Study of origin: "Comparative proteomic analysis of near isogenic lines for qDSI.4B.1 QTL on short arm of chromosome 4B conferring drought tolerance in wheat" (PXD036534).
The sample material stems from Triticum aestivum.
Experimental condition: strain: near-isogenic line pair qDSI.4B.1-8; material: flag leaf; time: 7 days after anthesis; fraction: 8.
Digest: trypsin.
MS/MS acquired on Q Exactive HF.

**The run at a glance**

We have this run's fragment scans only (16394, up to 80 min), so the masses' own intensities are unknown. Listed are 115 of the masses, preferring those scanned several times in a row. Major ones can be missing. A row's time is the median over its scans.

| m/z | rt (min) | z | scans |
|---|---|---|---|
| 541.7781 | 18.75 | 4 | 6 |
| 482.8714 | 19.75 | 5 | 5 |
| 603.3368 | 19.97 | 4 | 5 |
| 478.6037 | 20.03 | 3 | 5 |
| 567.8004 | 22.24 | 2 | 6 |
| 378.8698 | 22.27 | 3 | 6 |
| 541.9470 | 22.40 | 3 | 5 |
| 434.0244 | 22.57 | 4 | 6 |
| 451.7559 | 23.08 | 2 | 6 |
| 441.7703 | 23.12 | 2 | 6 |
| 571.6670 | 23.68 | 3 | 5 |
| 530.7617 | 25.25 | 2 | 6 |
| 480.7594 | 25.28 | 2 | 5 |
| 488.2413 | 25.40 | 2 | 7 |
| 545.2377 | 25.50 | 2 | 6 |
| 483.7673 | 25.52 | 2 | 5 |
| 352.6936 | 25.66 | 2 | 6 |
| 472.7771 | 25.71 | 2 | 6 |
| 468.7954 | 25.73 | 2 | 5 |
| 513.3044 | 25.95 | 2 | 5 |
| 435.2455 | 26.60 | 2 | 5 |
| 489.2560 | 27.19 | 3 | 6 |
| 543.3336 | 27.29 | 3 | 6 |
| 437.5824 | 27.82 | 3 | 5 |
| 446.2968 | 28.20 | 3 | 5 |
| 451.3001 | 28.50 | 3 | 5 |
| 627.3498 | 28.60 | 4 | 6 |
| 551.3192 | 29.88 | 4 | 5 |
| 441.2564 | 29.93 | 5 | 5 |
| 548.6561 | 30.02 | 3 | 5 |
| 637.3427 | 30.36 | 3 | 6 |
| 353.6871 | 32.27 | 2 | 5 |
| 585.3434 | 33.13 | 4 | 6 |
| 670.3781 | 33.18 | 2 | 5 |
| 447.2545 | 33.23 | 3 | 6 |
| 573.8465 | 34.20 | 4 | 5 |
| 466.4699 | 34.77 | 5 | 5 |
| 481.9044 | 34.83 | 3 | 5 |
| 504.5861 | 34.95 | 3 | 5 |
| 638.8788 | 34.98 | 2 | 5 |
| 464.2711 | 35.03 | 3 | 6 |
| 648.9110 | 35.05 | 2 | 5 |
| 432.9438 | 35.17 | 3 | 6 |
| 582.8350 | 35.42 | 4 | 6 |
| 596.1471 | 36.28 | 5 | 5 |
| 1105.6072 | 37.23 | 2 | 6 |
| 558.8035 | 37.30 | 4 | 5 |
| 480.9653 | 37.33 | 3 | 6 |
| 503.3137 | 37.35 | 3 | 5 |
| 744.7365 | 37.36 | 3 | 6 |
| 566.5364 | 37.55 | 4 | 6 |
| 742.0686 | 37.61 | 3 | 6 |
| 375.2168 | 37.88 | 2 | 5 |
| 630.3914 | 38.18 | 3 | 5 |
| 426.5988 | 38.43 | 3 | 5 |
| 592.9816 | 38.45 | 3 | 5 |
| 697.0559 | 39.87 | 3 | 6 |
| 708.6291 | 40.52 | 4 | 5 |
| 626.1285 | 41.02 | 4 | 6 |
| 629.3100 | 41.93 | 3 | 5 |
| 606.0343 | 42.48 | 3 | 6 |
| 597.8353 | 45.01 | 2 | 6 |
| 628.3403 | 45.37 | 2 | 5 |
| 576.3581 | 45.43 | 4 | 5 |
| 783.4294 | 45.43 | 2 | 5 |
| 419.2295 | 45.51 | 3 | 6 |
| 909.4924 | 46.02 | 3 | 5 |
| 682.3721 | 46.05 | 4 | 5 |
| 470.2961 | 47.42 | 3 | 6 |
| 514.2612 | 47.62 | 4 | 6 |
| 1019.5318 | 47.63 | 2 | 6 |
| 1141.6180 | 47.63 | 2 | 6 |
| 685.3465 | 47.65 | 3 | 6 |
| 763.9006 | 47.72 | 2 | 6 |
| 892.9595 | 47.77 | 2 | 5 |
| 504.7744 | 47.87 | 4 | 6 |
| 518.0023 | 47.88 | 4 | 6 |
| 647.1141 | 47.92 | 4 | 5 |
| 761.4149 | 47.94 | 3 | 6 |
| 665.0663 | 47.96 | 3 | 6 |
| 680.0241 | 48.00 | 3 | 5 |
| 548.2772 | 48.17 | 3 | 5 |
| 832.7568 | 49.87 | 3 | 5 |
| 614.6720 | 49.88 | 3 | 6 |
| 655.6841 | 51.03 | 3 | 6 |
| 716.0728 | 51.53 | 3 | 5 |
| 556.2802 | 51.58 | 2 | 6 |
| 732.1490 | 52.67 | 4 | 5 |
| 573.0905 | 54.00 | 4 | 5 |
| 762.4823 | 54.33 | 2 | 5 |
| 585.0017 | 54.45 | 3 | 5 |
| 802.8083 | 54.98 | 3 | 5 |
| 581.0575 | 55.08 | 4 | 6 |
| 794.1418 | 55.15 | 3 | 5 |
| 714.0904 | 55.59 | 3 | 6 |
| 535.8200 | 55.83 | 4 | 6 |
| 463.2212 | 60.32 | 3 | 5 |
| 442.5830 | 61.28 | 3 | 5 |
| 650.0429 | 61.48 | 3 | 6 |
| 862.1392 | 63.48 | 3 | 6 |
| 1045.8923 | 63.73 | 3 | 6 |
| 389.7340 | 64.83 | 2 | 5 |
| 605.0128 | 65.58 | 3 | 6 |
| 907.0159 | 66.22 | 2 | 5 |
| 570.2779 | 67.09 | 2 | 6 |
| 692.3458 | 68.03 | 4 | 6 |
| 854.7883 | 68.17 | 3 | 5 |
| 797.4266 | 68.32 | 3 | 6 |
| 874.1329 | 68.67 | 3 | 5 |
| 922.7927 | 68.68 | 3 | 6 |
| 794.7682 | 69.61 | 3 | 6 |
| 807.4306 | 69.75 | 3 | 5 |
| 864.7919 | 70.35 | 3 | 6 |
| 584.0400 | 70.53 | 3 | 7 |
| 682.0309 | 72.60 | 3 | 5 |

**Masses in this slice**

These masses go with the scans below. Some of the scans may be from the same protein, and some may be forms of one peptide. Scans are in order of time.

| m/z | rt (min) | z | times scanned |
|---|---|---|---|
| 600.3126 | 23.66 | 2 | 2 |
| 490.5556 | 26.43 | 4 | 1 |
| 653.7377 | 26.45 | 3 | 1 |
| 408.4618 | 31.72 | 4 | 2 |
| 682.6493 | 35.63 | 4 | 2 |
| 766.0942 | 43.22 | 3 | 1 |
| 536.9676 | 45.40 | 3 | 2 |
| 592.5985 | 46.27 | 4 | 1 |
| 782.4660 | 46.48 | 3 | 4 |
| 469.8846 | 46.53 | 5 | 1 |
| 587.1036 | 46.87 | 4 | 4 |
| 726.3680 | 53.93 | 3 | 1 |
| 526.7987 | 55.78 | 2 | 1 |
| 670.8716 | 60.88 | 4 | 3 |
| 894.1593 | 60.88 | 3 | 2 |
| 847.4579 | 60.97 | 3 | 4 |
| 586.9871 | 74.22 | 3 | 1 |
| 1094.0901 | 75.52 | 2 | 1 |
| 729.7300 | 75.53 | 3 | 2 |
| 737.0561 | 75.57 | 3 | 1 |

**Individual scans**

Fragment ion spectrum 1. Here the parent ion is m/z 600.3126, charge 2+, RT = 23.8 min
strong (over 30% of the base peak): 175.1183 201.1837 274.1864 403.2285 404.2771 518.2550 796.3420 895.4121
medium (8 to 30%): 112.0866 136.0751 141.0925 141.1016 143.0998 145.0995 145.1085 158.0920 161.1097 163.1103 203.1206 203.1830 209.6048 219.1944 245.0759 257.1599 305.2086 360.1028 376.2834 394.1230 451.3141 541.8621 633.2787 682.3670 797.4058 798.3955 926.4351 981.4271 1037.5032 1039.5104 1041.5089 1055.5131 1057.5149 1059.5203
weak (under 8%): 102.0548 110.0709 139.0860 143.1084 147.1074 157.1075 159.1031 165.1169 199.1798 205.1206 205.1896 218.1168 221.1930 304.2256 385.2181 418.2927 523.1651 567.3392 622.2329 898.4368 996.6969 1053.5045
Identified fragments:
- y1, 175.1183
- y2, 274.1864
- y3, 403.2285
- y4, 518.2550
- y5, 633.2787
- y6, 796.3420
- b1, 404.2771
- b2, 567.3392
- b3, 682.3670
- b4, 797.4058
- b5, 926.4351
- y1-18, 157.1075
- y1-17, 158.0920
- y2-17, 257.1599
- y3-18, 385.2181
- a1, 376.2834
- a5, 898.4368
- internal DE, 245.0759
- internal DDE, 360.1028
- internal YDD, 394.1230
- internal YDDE, 523.1651
- imm E, 102.0548
- imm R-17, 112.0866
- imm Y, 136.0751
- cleaved tag, 305.2086
Interpretation: [iTRAQ8plex]-VYDDEVR, 99%

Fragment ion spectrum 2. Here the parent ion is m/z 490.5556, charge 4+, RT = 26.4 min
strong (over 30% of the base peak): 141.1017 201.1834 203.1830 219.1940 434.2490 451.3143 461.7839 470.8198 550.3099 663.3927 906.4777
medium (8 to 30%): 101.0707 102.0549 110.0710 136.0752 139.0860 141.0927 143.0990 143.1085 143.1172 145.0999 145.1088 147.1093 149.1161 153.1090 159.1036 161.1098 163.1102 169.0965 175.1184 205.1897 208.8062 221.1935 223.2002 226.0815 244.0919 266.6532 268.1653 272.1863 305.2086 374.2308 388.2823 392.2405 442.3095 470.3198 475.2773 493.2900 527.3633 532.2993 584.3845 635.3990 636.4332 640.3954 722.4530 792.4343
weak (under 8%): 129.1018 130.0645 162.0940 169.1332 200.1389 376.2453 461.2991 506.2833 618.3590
Identified fragments:
- y1, 451.3143
- y2(2+), 442.3095
- y3(2+), 470.8198
- y4(2+), 527.3633
- y5(2+), 584.3845
- b1, 392.2405
- b2, 493.2900
- b3, 550.3099
- b4, 663.3927
- b5, 792.4343
- b6, 906.4777
- y6-17(2+), 640.3954
- b2-18, 475.2773
- b3-18, 532.2993
- a4, 635.3990
- imm E, 102.0549
- cleaved tag, 305.2086
Interpretation: [iTRAQ8plex]-STGIENIGK[iTRAQ8plex]K[iTRAQ8plex], 99%

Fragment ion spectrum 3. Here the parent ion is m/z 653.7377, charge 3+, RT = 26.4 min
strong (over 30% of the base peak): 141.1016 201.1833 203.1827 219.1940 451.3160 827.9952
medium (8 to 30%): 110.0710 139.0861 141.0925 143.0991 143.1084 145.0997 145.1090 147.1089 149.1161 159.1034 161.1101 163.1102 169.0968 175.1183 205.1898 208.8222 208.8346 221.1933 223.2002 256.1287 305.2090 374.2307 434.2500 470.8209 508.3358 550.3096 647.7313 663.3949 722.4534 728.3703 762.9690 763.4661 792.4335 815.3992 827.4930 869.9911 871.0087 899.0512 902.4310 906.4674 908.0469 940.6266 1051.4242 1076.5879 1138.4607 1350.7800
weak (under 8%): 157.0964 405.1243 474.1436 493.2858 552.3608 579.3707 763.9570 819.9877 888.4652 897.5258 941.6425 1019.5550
The same neutral mass as scan 2, at another charge and at about the same time. The peaks in common include scan 2's b2, b3, b4, b5, b6, y1 and y3(2+).
Identified fragments:
- y1, 451.3160
- y3, 940.6266
- y3(2+), 470.8209
- b2, 493.2858
- b3, 550.3096
- b4, 663.3949
- b5, 792.4335
- b6, 906.4674
- b7, 1019.5550
- b8, 1076.5879
- b6-18, 888.4652
- precursor-18(3+), 647.7313
- cleaved tag, 305.2090
Interpretation: [iTRAQ8plex]-STGIENIGK[iTRAQ8plex]K[iTRAQ8plex], 99%

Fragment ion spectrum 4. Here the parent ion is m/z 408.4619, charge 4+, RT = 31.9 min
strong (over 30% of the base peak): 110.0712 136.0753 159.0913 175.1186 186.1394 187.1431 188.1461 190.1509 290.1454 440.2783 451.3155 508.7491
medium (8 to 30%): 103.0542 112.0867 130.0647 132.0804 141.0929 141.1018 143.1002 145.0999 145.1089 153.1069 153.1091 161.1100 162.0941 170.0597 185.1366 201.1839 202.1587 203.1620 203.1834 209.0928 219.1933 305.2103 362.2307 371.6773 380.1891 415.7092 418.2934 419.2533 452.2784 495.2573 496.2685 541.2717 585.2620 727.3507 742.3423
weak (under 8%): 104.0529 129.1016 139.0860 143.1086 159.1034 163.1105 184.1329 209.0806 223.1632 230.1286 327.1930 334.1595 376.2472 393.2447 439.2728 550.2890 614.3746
Identified fragments:
- y1, 175.1186
- y2, 290.1454
- y6(2+), 380.1891
- y7(2+), 415.7092
- y8(2+), 508.7491
- b1, 452.2784
- y6-17, 742.3423
- y6-17(2+), 371.6773
- internal PTRDD, 585.2620
- imm R-17, 112.0867
- imm Y, 136.0753
- imm W, 159.0913
- cleaved tag, 305.2103
Interpretation: [iTRAQ8plex]-FYWAPTRDDR, 99%

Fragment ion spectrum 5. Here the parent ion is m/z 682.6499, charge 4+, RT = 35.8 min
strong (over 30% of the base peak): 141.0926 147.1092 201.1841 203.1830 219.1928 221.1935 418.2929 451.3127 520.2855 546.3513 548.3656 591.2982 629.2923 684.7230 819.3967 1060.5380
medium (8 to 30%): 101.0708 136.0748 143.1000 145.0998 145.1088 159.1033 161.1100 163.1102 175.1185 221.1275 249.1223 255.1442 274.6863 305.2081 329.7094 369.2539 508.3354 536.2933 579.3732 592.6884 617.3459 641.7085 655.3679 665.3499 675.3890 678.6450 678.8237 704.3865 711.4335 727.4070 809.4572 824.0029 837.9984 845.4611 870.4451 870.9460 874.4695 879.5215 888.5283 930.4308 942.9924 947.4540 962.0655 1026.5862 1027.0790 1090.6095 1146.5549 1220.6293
Identified fragments:
- y1, 451.3127
- y2, 548.3656
- y2(2+), 274.6863
- b1(2+), 369.2539
- b7(2+), 711.4335
- b10(2+), 837.9984
- b11(2+), 888.5283
- b11(3+), 592.6884
- b12(2+), 962.0655
- b12(3+), 641.7085
- b13(2+), 1026.5862
- b13(3+), 684.7230
- b14(2+), 1090.6095
- b14(3+), 727.4070
- b11-18(2+), 879.5215
- imm Q, 101.0708
- cleaved tag, 305.2081
- b13(2+)+i, 1027.0790
Interpretation: [iTRAQ8plex]-K[iTRAQ8plex]LVNSRDGPVTFEQPK[iTRAQ8plex], 99%

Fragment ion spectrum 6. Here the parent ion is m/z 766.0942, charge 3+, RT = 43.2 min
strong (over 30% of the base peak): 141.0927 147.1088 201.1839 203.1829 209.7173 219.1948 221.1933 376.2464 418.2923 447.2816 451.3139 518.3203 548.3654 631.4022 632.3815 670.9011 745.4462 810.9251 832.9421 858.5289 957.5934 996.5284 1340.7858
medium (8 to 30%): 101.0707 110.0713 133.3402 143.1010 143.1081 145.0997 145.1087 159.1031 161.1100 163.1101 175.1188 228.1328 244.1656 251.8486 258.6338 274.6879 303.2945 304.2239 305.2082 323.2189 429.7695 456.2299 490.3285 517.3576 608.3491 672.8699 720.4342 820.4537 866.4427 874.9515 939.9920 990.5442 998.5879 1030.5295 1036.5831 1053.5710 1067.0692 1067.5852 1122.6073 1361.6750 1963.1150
Compared with scan 5, the neutral mass is about 431.31 Da lighter. Shared peaks include scan 5's y1, y2 and y2(2+). Moved by the same mass, divided by the ion's charge: that scan's b11(2+) to 672.8699 (b10(2+) here), b13(2+) to 810.9251 (b12(2+) here), b14(2+) to 874.9515 (b13(2+) here).
Identified fragments:
- y1, 451.3139
- y2, 548.3654
- y2(2+), 274.6879
- y6, 1053.5710
- y12(2+), 832.9421
- y14(2+), 939.9920
- b1, 418.2923
- b2, 517.3576
- b3, 632.3815
- b6, 990.5442
- b10(2+), 672.8699
- b12(2+), 810.9251
- b13(2+), 874.9515
- b7-17, 1030.5295
- b13-17(2+), 866.4427
- imm Q, 101.0707
- cleaved tag, 305.2082
Interpretation: [iTRAQ8plex]-LVN[Deamidated]SRDGPVTFEQPK[iTRAQ8plex], 98%

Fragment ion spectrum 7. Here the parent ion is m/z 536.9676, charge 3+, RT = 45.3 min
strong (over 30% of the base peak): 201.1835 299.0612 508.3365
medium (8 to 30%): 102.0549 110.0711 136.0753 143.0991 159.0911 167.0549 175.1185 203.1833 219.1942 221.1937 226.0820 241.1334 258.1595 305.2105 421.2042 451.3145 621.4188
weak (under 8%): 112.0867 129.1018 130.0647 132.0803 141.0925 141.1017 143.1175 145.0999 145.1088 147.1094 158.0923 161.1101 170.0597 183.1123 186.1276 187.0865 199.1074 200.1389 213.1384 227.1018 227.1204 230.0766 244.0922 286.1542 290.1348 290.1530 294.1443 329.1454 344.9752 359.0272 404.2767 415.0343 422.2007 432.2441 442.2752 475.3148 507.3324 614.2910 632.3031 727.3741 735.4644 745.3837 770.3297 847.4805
Identified fragments:
- y1, 451.3145
- y2, 508.3365
- y3, 621.4188
- y4, 735.4644
- b2, 286.1542
- b6, 632.3031
- b7, 745.3837
- y5-17, 847.4805
- b6-18, 614.2910
- b7-18, 727.3741
- a2, 258.1595
- internal TST, 290.1348
- imm E, 102.0549
- imm W, 159.0911
- cleaved tag, 305.2105
Interpretation: WVTSTGIENIGK[iTRAQ8plex], 99%

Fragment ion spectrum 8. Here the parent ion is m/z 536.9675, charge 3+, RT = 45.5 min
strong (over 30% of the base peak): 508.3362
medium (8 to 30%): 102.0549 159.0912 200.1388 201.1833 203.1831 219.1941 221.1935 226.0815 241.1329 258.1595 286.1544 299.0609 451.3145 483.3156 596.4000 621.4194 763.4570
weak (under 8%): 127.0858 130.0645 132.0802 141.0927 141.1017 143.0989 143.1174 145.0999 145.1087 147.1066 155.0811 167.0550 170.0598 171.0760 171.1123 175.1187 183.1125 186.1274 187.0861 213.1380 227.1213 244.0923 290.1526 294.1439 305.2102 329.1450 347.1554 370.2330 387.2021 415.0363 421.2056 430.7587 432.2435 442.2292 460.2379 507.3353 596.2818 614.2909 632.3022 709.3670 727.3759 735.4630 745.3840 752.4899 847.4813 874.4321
Same precursor as scan 7 and at about the same time. The peaks in common include scan 7's b2, b6, b7, y1, y2, y3 and y4.
Identified fragments:
- y1, 451.3145
- y2, 508.3362
- y3, 621.4194
- y4, 735.4630
- b2, 286.1544
- b3, 387.2021
- b6, 632.3022
- b7, 745.3840
- b8, 874.4321
- y5-17, 847.4813
- b6-18, 614.2909
- b7-18, 727.3759
- a2, 258.1595
- internal GI-28, 143.1174
- internal GI, 171.1123
- internal EN-18, 226.0815
- internal EN, 244.0923
- internal TSTG, 347.1554
- imm E, 102.0549
- imm W, 159.0912
- cleaved tag, 305.2102
Interpretation: WVTSTGIENIGK[iTRAQ8plex], 99%

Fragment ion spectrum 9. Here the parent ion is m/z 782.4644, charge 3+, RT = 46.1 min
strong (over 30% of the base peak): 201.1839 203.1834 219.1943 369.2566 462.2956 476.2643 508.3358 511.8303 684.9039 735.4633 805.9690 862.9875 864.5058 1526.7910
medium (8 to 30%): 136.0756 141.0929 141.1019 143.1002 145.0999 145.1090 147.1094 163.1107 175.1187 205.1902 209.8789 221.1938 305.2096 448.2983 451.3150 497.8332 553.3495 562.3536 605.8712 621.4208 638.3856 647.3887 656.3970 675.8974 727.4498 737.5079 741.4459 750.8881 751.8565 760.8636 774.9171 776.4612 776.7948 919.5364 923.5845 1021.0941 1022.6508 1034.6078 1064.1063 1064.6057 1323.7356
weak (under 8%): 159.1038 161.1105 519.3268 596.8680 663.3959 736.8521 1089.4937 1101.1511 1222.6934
Relative to scan 7, this peptide measures about 736.49 Da heavier. Shared peaks include scan 7's y1, y2, y3 and y4. Shifted by that mass: that scan's b2 to 1022.6508 (b3 here).
Identified fragments:
- y1, 451.3150
- y2, 508.3358
- y3, 621.4208
- y4, 735.4633
- y5, 864.5058
- y7, 1034.6078
- y9, 1222.6934
- y10, 1323.7356
- b1, 737.5079
- b1(2+), 369.2566
- b2, 923.5845
- b2(2+), 462.2956
- b3, 1022.6508
- b3(2+), 511.8303
- b4(2+), 562.3536
- b5(2+), 605.8712
- b6(2+), 656.3970
- b7(2+), 684.9039
- b8(2+), 741.4459
- b9(2+), 805.9690
- b10(2+), 862.9875
- b11(2+), 919.5364
- b4-18(2+), 553.3495
- b5-18(2+), 596.8680
- b6-18(2+), 647.3887
- b7-18(2+), 675.8974
- precursor-18(3+), 776.4612
- precursor-17(3+), 776.7948
- cleaved tag, 305.2096
Interpretation: [iTRAQ8plex]-K[iTRAQ8plex]WVTSTGIENIGK[iTRAQ8plex], 90%

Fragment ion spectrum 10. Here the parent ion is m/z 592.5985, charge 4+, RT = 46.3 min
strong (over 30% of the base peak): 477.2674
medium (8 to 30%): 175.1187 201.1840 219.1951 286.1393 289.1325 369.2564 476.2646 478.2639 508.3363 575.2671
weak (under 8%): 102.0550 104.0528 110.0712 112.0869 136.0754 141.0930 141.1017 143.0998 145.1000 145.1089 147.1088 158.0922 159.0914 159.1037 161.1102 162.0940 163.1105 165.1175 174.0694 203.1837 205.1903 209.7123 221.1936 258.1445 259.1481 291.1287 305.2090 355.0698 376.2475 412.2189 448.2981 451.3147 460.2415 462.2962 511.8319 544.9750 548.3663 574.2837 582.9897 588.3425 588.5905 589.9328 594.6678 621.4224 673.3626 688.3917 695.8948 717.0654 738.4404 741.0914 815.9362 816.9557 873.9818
Identified fragments:
- y1, 451.3147
- y2, 508.3363
- y3, 621.4224
- y10(2+), 673.3626
- y12(2+), 815.9362
- b1(2+), 369.2564
- b2(2+), 462.2962
- b3(2+), 511.8319
- b9(2+), 816.9557
- b10(2+), 873.9818
- precursor-17(4+), 588.3425
- imm W, 159.0914
- cleaved tag, 305.2090
- precursor-17(4+)+i, 588.5905
Interpretation: [iTRAQ8plex]-K[iTRAQ8plex]WVTSTGIENIGK[iTRAQ8plex] plus a sodium ion in place of a proton (+21.982 Da), site not determined, 40%

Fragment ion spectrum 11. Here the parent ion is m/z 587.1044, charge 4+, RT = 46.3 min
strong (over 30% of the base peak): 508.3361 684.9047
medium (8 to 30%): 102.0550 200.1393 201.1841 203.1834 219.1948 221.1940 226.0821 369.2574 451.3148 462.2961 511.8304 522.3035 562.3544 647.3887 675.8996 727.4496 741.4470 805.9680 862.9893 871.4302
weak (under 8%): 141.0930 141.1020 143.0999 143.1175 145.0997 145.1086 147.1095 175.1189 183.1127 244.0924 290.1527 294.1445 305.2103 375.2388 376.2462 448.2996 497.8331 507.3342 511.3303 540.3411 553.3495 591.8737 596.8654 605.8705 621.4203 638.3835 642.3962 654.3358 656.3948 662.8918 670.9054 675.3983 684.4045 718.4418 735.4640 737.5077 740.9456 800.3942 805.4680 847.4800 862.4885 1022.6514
Same neutral mass as scan 9, in a different charge state and at about the same time. Recurring here: that scan's b7(2+), b8(2+), b9(2+), b10(2+), y1, y2, y3 and y4.
Identified fragments:
- y1, 451.3148
- y2, 508.3361
- y3, 621.4203
- y4, 735.4640
- b1, 737.5077
- b1(2+), 369.2574
- b2(2+), 462.2961
- b3, 1022.6514
- b3(2+), 511.8304
- b4(2+), 562.3544
- b5(2+), 605.8705
- b6(2+), 656.3948
- b7(2+), 684.9047
- b8(2+), 741.4470
- b9(2+), 805.9680
- b10(2+), 862.9893
- y4-17, 718.4418
- y5-17, 847.4800
- b4-18(2+), 553.3495
- b5-18(2+), 596.8654
- b6-18(2+), 647.3887
- b7-18(2+), 675.8996
- internal EN-18, 226.0821
- internal EN, 244.0924
- imm E, 102.0550
- cleaved tag, 305.2103
Interpretation: [iTRAQ8plex]-K[iTRAQ8plex]WVTSTGIENIGK[iTRAQ8plex], 99%

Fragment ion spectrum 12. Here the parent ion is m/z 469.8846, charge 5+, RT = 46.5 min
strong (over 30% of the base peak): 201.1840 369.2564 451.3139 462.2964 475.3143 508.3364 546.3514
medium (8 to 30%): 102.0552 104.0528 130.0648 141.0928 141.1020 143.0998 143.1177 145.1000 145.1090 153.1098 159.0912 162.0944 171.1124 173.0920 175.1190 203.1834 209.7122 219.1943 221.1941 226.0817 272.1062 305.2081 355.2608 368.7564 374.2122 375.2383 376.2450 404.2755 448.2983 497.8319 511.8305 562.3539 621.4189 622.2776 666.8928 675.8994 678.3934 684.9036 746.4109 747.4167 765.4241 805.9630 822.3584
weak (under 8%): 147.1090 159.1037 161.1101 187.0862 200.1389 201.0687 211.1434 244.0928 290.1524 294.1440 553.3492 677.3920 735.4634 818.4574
Same neutral mass as scan 11, at another charge and at about the same time. The peaks in common include that scan's b3(2+), b4(2+), b7(2+), b9(2+), y1, y2, y3 and y4.
Identified fragments:
- y1, 451.3139
- y2, 508.3364
- y3, 621.4189
- y4, 735.4634
- b1(2+), 369.2564
- b2(2+), 462.2964
- b3(2+), 511.8305
- b4(2+), 562.3539
- b7(2+), 684.9036
- b9(2+), 805.9630
- b4-18(2+), 553.3492
- b7-18(2+), 675.8994
- imm E, 102.0552
- imm W, 159.0912
- cleaved tag, 305.2081
Interpretation: [iTRAQ8plex]-K[iTRAQ8plex]WVTSTGIENIGK[iTRAQ8plex], 99%

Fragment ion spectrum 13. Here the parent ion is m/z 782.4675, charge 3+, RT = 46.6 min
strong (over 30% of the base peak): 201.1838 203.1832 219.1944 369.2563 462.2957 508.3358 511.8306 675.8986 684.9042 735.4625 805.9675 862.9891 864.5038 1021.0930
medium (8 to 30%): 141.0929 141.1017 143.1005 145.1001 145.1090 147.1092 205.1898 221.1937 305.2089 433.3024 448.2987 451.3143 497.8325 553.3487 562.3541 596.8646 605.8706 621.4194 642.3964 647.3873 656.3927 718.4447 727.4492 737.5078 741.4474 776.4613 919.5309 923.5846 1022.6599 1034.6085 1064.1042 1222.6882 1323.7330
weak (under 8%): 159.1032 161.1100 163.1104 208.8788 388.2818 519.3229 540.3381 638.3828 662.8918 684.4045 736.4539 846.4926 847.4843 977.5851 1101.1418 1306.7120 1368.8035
Same neutral mass as scan 12, at another charge and at about the same time. The peaks in common include scan 12's b3(2+), b4(2+), b7(2+), b9(2+), y1, y2, y3 and y4.
Identified fragments:
- y1, 451.3143
- y2, 508.3358
- y3, 621.4194
- y4, 735.4625
- y5, 864.5038
- y6, 977.5851
- y7, 1034.6085
- y9, 1222.6882
- y10, 1323.7330
- b1, 737.5078
- b1(2+), 369.2563
- b2, 923.5846
- b2(2+), 462.2957
- b3, 1022.6599
- b3(2+), 511.8306
- b4(2+), 562.3541
- b5(2+), 605.8706
- b6(2+), 656.3927
- b7, 1368.8035
- b7(2+), 684.9042
- b8(2+), 741.4474
- b9(2+), 805.9675
- b10(2+), 862.9891
- b11(2+), 919.5309
- y1-18, 433.3024
- y5-18, 846.4926
- y5-17, 847.4843
- y10-17, 1306.7120
- b4-18(2+), 553.3487
- b5-18(2+), 596.8646
- b6-18(2+), 647.3873
- b7-18(2+), 675.8986
- precursor-18(3+), 776.4613
- cleaved tag, 305.2089
Interpretation: [iTRAQ8plex]-K[iTRAQ8plex]WVTSTGIENIGK[iTRAQ8plex], 99%

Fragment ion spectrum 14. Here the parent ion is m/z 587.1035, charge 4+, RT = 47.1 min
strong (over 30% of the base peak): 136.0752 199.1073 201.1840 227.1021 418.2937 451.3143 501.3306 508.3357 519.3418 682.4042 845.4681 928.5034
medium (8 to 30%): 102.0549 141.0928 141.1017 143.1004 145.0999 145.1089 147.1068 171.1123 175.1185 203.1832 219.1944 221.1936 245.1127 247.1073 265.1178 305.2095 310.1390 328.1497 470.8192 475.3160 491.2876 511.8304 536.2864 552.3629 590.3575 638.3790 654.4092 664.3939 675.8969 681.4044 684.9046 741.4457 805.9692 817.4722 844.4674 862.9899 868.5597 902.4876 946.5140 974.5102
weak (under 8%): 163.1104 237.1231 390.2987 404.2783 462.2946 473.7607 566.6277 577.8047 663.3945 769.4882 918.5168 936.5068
Same neutral mass as scan 12, at another charge. The peaks in common include scan 12's b2(2+), b3(2+), b7(2+), b9(2+), y1 and y2.
Identified fragments:
- y1, 451.3143
- y2, 508.3357
- b2(2+), 462.2946
- b3(2+), 511.8304
- b7(2+), 684.9046
- b8(2+), 741.4457
- b9(2+), 805.9692
- b10(2+), 862.9899
- b7-18(2+), 675.8969
- imm E, 102.0549
- cleaved tag, 305.2095
Interpretation: [iTRAQ8plex]-K[iTRAQ8plex]WVTSTGIENIGK[iTRAQ8plex], 90%

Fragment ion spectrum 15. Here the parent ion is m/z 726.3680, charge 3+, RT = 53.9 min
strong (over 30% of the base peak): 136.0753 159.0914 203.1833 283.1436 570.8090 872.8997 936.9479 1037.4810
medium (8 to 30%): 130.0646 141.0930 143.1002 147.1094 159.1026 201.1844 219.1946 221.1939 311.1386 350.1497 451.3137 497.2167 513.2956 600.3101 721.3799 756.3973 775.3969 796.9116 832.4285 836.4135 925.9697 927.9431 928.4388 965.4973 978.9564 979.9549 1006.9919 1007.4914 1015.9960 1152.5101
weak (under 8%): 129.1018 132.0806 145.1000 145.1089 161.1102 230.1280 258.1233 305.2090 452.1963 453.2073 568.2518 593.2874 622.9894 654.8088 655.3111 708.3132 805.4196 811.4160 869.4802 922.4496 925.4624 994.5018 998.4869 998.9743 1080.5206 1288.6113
Identified fragments:
- y1, 451.3137
- y2, 600.3101
- y4, 756.3973
- y5, 869.4802
- y6(2+), 513.2956
- y7(2+), 570.8090
- y11(2+), 805.4196
- y13(3+), 622.9894
- b2, 311.1386
- b3, 497.2167
- b4, 568.2518
- b7, 922.4496
- b8, 1037.4810
- b9, 1152.5101
- b10(2+), 654.8088
- y11-17(2+), 796.9116
- y12-17(2+), 832.4285
- y13-17(2+), 925.4624
- y14-17(2+), 1006.9919
- b7-17(2+), 453.2073
- a2, 283.1436
- internal WA-28, 230.1280
- internal WA, 258.1233
- internal YW, 350.1497
- imm Y, 136.0753
- imm W, 159.0914
- cleaved tag, 305.2090
- b10(2+)+i, 655.3111
- y13-17(2+)+i, 925.9697
- y14-17(2+)+i, 1007.4914
Interpretation: FYWAPTRDDRIGVC[Methylthio]K[iTRAQ8plex], 99%

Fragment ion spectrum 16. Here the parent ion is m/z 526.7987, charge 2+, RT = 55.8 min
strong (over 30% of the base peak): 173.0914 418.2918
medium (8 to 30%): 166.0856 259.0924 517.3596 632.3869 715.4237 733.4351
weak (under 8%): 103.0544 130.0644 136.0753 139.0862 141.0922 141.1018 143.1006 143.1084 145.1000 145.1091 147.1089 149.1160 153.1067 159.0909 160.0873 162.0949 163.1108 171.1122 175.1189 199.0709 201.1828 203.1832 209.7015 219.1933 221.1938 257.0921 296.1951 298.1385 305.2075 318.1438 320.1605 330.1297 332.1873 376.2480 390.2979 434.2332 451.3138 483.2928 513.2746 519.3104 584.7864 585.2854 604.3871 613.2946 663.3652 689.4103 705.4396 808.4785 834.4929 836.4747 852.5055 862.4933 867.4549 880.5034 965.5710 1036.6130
Identified fragments:
- y2, 173.0914
- y3, 320.1605
- b1, 418.2918
- b2, 517.3596
- b3, 632.3869
- b4, 733.4351
- b5, 880.5034
- b4-18, 715.4237
- b5-18, 862.4933
- a1, 390.2979
- a3, 604.3871
- a4, 705.4396
- a5, 852.5055
Interpretation: [iTRAQ8plex]-IVDTFPG, 70%; alternatively [iTRAQ8plex]-LVDTFPG, 20%

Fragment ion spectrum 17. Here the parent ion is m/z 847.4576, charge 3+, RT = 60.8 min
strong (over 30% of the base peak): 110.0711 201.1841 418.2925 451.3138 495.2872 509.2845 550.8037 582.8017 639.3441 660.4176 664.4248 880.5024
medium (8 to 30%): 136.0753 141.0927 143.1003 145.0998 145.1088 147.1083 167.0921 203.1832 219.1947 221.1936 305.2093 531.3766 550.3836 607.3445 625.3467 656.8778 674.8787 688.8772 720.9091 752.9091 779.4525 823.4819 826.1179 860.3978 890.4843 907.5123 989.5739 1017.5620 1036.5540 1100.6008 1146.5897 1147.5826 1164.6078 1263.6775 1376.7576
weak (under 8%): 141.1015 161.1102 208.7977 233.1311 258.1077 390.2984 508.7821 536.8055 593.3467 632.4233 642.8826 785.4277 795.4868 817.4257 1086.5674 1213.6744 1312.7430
Identified fragments:
- y1, 451.3138
- y2, 550.3836
- y3, 664.4248
- y4, 779.4525
- y5, 907.5123
- y6, 1036.5540
- y8, 1263.6775
- b1, 418.2925
- b2, 531.3766
- b3, 660.4176
- b4, 823.4819
- b5, 880.5024
- b6, 1017.5620
- b6(2+), 509.2845
- b7, 1164.6078
- b7(2+), 582.8017
- b8(2+), 639.3441
- b9, 1376.7576
- b9(2+), 688.8772
- b10(2+), 752.9091
- b11(2+), 817.4257
- y5-17, 890.4843
- y7-17, 1147.5826
- b7-64, 1100.6008
- b7-18, 1146.5897
- b8-64, 1213.6744
- b9-64, 1312.7430
- a1, 390.2984
- a3, 632.4233
- a4, 795.4868
- precursor-64(3+), 826.1179
- internal QE, 258.1077
- imm H, 110.0711
- imm Y, 136.0753
- cleaved tag, 305.2093
Interpretation: [iTRAQ8plex]-LLEYGHM[Oxidation]LVQEQDNVK[iTRAQ8plex], 99%

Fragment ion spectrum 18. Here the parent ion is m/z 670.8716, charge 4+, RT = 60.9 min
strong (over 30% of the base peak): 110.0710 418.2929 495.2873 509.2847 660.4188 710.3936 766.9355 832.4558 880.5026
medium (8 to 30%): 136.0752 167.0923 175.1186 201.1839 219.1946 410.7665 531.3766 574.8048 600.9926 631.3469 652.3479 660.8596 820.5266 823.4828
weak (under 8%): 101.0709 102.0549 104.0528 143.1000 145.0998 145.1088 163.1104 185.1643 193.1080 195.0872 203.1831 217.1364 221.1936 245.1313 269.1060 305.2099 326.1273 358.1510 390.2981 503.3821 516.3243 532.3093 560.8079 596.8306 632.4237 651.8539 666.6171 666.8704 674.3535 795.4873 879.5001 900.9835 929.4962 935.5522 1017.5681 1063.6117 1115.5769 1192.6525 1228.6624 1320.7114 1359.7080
Compared with scan 17, the neutral mass is about 140.11 Da heavier. Recurring here: that scan's b1, b2, b3, b4, b5, b6 and b6(2+).
Identified fragments:
- y1, 175.1186
- y4, 820.5266
- y4(2+), 410.7665
- y5, 935.5522
- y6, 1063.6117
- y6(2+), 532.3093
- y7, 1192.6525
- y7(2+), 596.8306
- y8, 1320.7114
- y8(2+), 660.8596
- y9(2+), 710.3936
- y10(2+), 766.9355
- y11(2+), 832.4558
- y12(2+), 900.9835
- y12(3+), 600.9926
- y13(2+), 929.4962
- y14(3+), 674.3535
- b1, 418.2929
- b2, 531.3766
- b3, 660.4188
- b4, 823.4828
- b5, 880.5026
- b6, 1017.5681
- b6(2+), 509.2847
- b7(2+), 574.8048
- b8(2+), 631.3469
- y8-18(2+), 651.8539
- y8-17(2+), 652.3479
- a1, 390.2981
- a2, 503.3821
- a3, 632.4237
- a4, 795.4873
- precursor-17(4+), 666.6171
- internal GH-28, 167.0923
- internal GH, 195.0872
- internal ML-28, 217.1364
- internal ML, 245.1313
- internal HM, 269.1060
- internal GHM, 326.1273
- internal YGH, 358.1510
- imm Q, 101.0709
- imm E, 102.0549
- imm M, 104.0528
- imm H, 110.0710
- imm Y, 136.0752
- cleaved tag, 305.2099
- precursor-17(4+)+i, 666.8704
Interpretation: [iTRAQ8plex]-LLEYGHMLVQEQDNVK[iTRAQ8plex]R, 99%

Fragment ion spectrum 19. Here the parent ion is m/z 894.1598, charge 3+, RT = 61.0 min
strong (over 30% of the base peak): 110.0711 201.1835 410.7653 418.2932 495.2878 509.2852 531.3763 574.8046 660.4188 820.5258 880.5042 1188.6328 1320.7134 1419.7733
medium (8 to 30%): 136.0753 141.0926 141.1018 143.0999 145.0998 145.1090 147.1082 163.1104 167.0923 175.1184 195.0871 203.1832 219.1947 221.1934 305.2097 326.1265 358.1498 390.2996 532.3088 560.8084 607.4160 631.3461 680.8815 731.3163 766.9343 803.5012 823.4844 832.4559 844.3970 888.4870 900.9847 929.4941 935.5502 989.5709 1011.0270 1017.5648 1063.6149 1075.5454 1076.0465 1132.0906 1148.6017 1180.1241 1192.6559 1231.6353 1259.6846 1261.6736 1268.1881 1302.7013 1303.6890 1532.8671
Same neutral mass as scan 18, in a different charge state and at about the same time. The peaks in common include that scan's y6, y6(2+), y7, y8, y10(2+), y11(2+), y12(2+) and y13(2+).
Identified fragments:
- y1, 175.1184
- y2, 607.4160
- y4, 820.5258
- y4(2+), 410.7653
- y5, 935.5502
- y6, 1063.6149
- y6(2+), 532.3088
- y7, 1192.6559
- y8, 1320.7134
- y9, 1419.7733
- y10, 1532.8671
- y10(2+), 766.9343
- y11(2+), 832.4559
- y12(2+), 900.9847
- y13(2+), 929.4941
- y14(2+), 1011.0270
- y15(2+), 1075.5454
- y16(2+), 1132.0906
- b1, 418.2932
- b2, 531.3763
- b3, 660.4188
- b4, 823.4844
- b5, 880.5042
- b6, 1017.5648
- b6(2+), 509.2852
- b7, 1148.6017
- b7(2+), 574.8046
- b8, 1261.6736
- b8(2+), 631.3461
- b9(2+), 680.8815
- y4-17, 803.5012
- y8-18, 1302.7013
- y8-17, 1303.6890
- a1, 390.2996
- a6, 989.5709
- precursor-17(3+), 888.4870
- internal GH-28, 167.0923
- internal GH, 195.0871
- internal GHM, 326.1265
- internal YGH, 358.1498
- imm H, 110.0711
- imm Y, 136.0753
- cleaved tag, 305.2097
- y15(2+)+i, 1076.0465
Interpretation: [iTRAQ8plex]-LLEYGHMLVQEQDNVK[iTRAQ8plex]R, 99%

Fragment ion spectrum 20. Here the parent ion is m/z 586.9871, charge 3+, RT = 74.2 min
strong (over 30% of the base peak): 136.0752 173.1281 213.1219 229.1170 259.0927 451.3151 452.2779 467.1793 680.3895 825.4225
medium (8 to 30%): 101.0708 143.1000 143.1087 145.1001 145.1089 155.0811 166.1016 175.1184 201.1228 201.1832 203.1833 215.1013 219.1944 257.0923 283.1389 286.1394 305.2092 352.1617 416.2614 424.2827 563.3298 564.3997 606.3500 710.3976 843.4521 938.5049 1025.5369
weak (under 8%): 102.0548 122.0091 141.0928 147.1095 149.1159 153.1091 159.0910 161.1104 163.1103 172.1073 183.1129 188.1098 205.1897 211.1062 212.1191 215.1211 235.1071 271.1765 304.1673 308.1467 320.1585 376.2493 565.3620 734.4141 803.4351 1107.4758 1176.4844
Identified fragments:
- y1, 175.1184
- y4, 416.2614
- y5, 563.3298
- y6, 710.3976
- y7, 825.4225
- y8, 938.5049
- y9, 1025.5369
- b1, 452.2779
- b3, 606.3500
- b4, 734.4141
- y2-17, 271.1765
- b5-18, 803.4351
- a1, 424.2827
- internal PGQ, 283.1389
- internal FFG, 352.1617
- imm Q, 101.0708
- cleaved tag, 305.2092
Interpretation: [iTRAQ8plex]-FPGQSIDFFGALR, 99%

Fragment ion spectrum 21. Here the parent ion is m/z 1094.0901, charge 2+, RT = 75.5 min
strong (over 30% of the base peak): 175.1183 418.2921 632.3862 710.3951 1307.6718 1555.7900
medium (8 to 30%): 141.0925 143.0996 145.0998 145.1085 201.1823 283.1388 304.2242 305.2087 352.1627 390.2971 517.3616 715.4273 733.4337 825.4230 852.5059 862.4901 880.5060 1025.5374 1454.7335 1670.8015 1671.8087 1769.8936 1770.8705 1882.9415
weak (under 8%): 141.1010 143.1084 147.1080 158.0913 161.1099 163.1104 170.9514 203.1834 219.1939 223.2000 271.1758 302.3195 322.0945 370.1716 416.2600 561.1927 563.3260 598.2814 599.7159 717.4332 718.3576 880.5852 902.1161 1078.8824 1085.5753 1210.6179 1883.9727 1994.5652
Against scan 20, the neutral mass is about 428.23 Da heavier. Recurring here: that scan's y1, y4, y5, y6, y7 and y9. Moved by the same mass: scan 20's b1 to 880.5060 (b5 here).
Identified fragments:
- y1, 175.1183
- y4, 416.2600
- y5, 563.3260
- y6, 710.3951
- y7, 825.4230
- y9, 1025.5374
- y11, 1210.6179
- y12, 1307.6718
- y13, 1454.7335
- y14, 1555.7900
- y15, 1670.8015
- y16, 1769.8936
- b1, 418.2921
- b2, 517.3616
- b3, 632.3862
- b4, 733.4337
- b5, 880.5060
- y1-17, 158.0913
- y2-17, 271.1758
- b4-18, 715.4273
- b5-18, 862.4901
- b15-17, 1882.9415
- a1, 390.2971
- a5, 852.5059
- precursor-17(2+), 1085.5753
- internal PGQ, 283.1388
- internal FFG, 352.1627
- internal PGQS, 370.1716
- internal PGQSID, 598.2814
- cleaved tag, 305.2087
- y15+i, 1671.8087
Interpretation: [iTRAQ8plex]-IVDTFPGQSIDFFGALR, 75%; alternatively [iTRAQ8plex]-LVDTFPGQSIDFFGALR, 25%

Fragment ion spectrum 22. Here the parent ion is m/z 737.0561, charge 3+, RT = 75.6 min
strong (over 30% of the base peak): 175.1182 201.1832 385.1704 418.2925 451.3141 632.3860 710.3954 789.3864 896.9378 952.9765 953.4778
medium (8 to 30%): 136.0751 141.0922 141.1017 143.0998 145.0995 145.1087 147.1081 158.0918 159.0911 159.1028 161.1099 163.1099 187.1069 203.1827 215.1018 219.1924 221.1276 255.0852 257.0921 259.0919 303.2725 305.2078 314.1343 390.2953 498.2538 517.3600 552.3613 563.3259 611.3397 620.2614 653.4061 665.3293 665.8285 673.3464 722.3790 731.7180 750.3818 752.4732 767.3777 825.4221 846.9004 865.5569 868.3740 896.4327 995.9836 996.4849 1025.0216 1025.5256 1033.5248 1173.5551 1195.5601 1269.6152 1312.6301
Identified fragments: none made
Interpretation: unassigned

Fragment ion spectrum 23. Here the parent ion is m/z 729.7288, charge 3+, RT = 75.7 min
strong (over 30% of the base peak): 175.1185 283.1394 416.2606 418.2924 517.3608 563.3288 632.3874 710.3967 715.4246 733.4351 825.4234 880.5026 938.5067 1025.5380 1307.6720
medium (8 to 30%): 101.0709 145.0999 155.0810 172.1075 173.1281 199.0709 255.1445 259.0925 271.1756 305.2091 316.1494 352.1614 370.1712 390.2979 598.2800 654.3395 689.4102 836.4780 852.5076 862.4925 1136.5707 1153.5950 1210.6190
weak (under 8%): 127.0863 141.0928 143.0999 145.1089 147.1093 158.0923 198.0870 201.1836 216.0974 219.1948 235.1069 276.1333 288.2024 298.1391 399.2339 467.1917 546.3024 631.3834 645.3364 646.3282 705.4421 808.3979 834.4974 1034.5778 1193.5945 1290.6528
Relative to scan 20, this peptide measures about 428.23 Da heavier. Shared peaks include that scan's y1, y4, y5, y6, y7, y8 and y9. Moved by the same mass: scan 20's b1 to 880.5026 (b5 here), b3 to 1034.5778 (b7 here).
Identified fragments:
- y1, 175.1185
- y2, 288.2024
- y4, 416.2606
- y5, 563.3288
- y6, 710.3967
- y7, 825.4234
- y8, 938.5067
- y9, 1025.5380
- y10, 1153.5950
- y11, 1210.6190
- y12, 1307.6720
- y12(2+), 654.3395
- b1, 418.2924
- b2, 517.3608
- b3, 632.3874
- b4, 733.4351
- b5, 880.5026
- b7, 1034.5778
- y1-17, 158.0923
- y2-17, 271.1756
- y4-17, 399.2339
- y5-17, 546.3024
- y7-17, 808.3979
- y10-17, 1136.5707
- y11-17, 1193.5945
- y12-17, 1290.6528
- y12-18(2+), 645.3364
- b4-18, 715.4246
- b5-18, 862.4925
- a1, 390.2979
- a4, 705.4421
- a5, 852.5076
- internal PG-28, 127.0863
- internal PG, 155.0810
- internal QS-18, 198.0870
- internal QS, 216.0974
- internal FGA, 276.1333
- internal PGQ, 283.1394
- internal VDT-18, 298.1391
- internal VDT, 316.1494
- internal PGQS, 370.1712
- internal DFFG, 467.1917
- internal PGQSID, 598.2800
- imm Q, 101.0709
- cleaved tag, 305.2091
Interpretation: [iTRAQ8plex]-IVDTFPGQSIDFFGALR, 75%; alternatively [iTRAQ8plex]-LVDTFPGQSIDFFGALR, 25%

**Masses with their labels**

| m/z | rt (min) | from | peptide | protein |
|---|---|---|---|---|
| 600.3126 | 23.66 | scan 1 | [iTRAQ8plex]-VYDDEVR | Ribulose bisphosphate carboxylase/oxygenase activase, chloroplastic (A0A9R1G912) |
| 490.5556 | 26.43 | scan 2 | [iTRAQ8plex]-STGIENIGK[iTRAQ8plex]K[iTRAQ8plex] | Ribulose bisphosphate carboxylase/oxygenase activase, chloroplastic (A0A9R1G912) |
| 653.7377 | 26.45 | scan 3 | [iTRAQ8plex]-STGIENIGK[iTRAQ8plex]K[iTRAQ8plex] | Ribulose bisphosphate carboxylase/oxygenase activase, chloroplastic (A0A9R1G912) |
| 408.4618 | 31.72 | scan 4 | [iTRAQ8plex]-FYWAPTRDDR | Ribulose bisphosphate carboxylase/oxygenase activase, chloroplastic (A0A9R1G912) |
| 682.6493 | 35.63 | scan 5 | [iTRAQ8plex]-K[iTRAQ8plex]LVNSRDGPVTFEQPK[iTRAQ8plex] | Ribulose bisphosphate carboxylase/oxygenase activase, chloroplastic (A0A9R1G912) |
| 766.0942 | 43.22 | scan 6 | [iTRAQ8plex]-LVN[Deamidated]SRDGPVTFEQPK[iTRAQ8plex] | Ribulose bisphosphate carboxylase/oxygenase activase, chloroplastic (A0A9R1G912) |
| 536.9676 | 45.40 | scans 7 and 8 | WVTSTGIENIGK[iTRAQ8plex] | Ribulose bisphosphate carboxylase/oxygenase activase, chloroplastic (A0A9R1G912) |
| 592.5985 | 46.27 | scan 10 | [iTRAQ8plex]-K[iTRAQ8plex]WVTSTGIENIGK[iTRAQ8plex], carrying a sodium ion in place of a proton (+21.982 Da) at an undetermined site (only a guess) | Ribulose bisphosphate carboxylase/oxygenase activase, chloroplastic (A0A9R1G912), if the peptide is right |
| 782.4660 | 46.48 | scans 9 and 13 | [iTRAQ8plex]-K[iTRAQ8plex]WVTSTGIENIGK[iTRAQ8plex] | Ribulose bisphosphate carboxylase/oxygenase activase, chloroplastic (A0A9R1G912) |
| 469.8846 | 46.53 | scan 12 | [iTRAQ8plex]-K[iTRAQ8plex]WVTSTGIENIGK[iTRAQ8plex] | Ribulose bisphosphate carboxylase/oxygenase activase, chloroplastic (A0A9R1G912) |
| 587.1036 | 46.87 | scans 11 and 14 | [iTRAQ8plex]-K[iTRAQ8plex]WVTSTGIENIGK[iTRAQ8plex] | Ribulose bisphosphate carboxylase/oxygenase activase, chloroplastic (A0A9R1G912) |
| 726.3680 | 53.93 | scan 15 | FYWAPTRDDRIGVC[Methylthio]K[iTRAQ8plex] | Ribulose bisphosphate carboxylase/oxygenase activase, chloroplastic (A0A9R1G912) |
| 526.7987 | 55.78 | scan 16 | [iTRAQ8plex]-IVDTFPG (I or L uncertain) | Ribulose bisphosphate carboxylase/oxygenase activase, chloroplastic (A0A9R1G912) |
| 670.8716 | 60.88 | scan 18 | [iTRAQ8plex]-LLEYGHMLVQEQDNVK[iTRAQ8plex]R | Ribulose bisphosphate carboxylase/oxygenase activase, chloroplastic (A0A9R1G912) |
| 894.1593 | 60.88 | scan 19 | [iTRAQ8plex]-LLEYGHMLVQEQDNVK[iTRAQ8plex]R | Ribulose bisphosphate carboxylase/oxygenase activase, chloroplastic (A0A9R1G912) |
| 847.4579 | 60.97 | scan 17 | [iTRAQ8plex]-LLEYGHM[Oxidation]LVQEQDNVK[iTRAQ8plex] | Ribulose bisphosphate carboxylase/oxygenase activase, chloroplastic (A0A9R1G912) |
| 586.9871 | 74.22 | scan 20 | [iTRAQ8plex]-FPGQSIDFFGALR | Ribulose bisphosphate carboxylase/oxygenase activase, chloroplastic (A0A9R1G912) |
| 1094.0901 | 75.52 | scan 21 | [iTRAQ8plex]-IVDTFPGQSIDFFGALR (I or L uncertain) | Ribulose bisphosphate carboxylase/oxygenase activase, chloroplastic (A0A9R1G912) |
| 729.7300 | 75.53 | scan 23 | [iTRAQ8plex]-IVDTFPGQSIDFFGALR (I or L uncertain) | Ribulose bisphosphate carboxylase/oxygenase activase, chloroplastic (A0A9R1G912) |
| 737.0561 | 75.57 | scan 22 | no label | - |

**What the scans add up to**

- Scans 1, 2, 3, 4, 5, 6, 7, 8, 9, 11, 12, 13, 14, 15, 16, 17, 18, 19, 20, 21 and 23: 13 peptides of Ribulose bisphosphate carboxylase/oxygenase activase, chloroplastic (CFC21_052578, A0A9R1G912). These scans cover residues 293-307, 323-339, 342-377 and 383-399 of its 464 residues. Scan 10 may belong here too.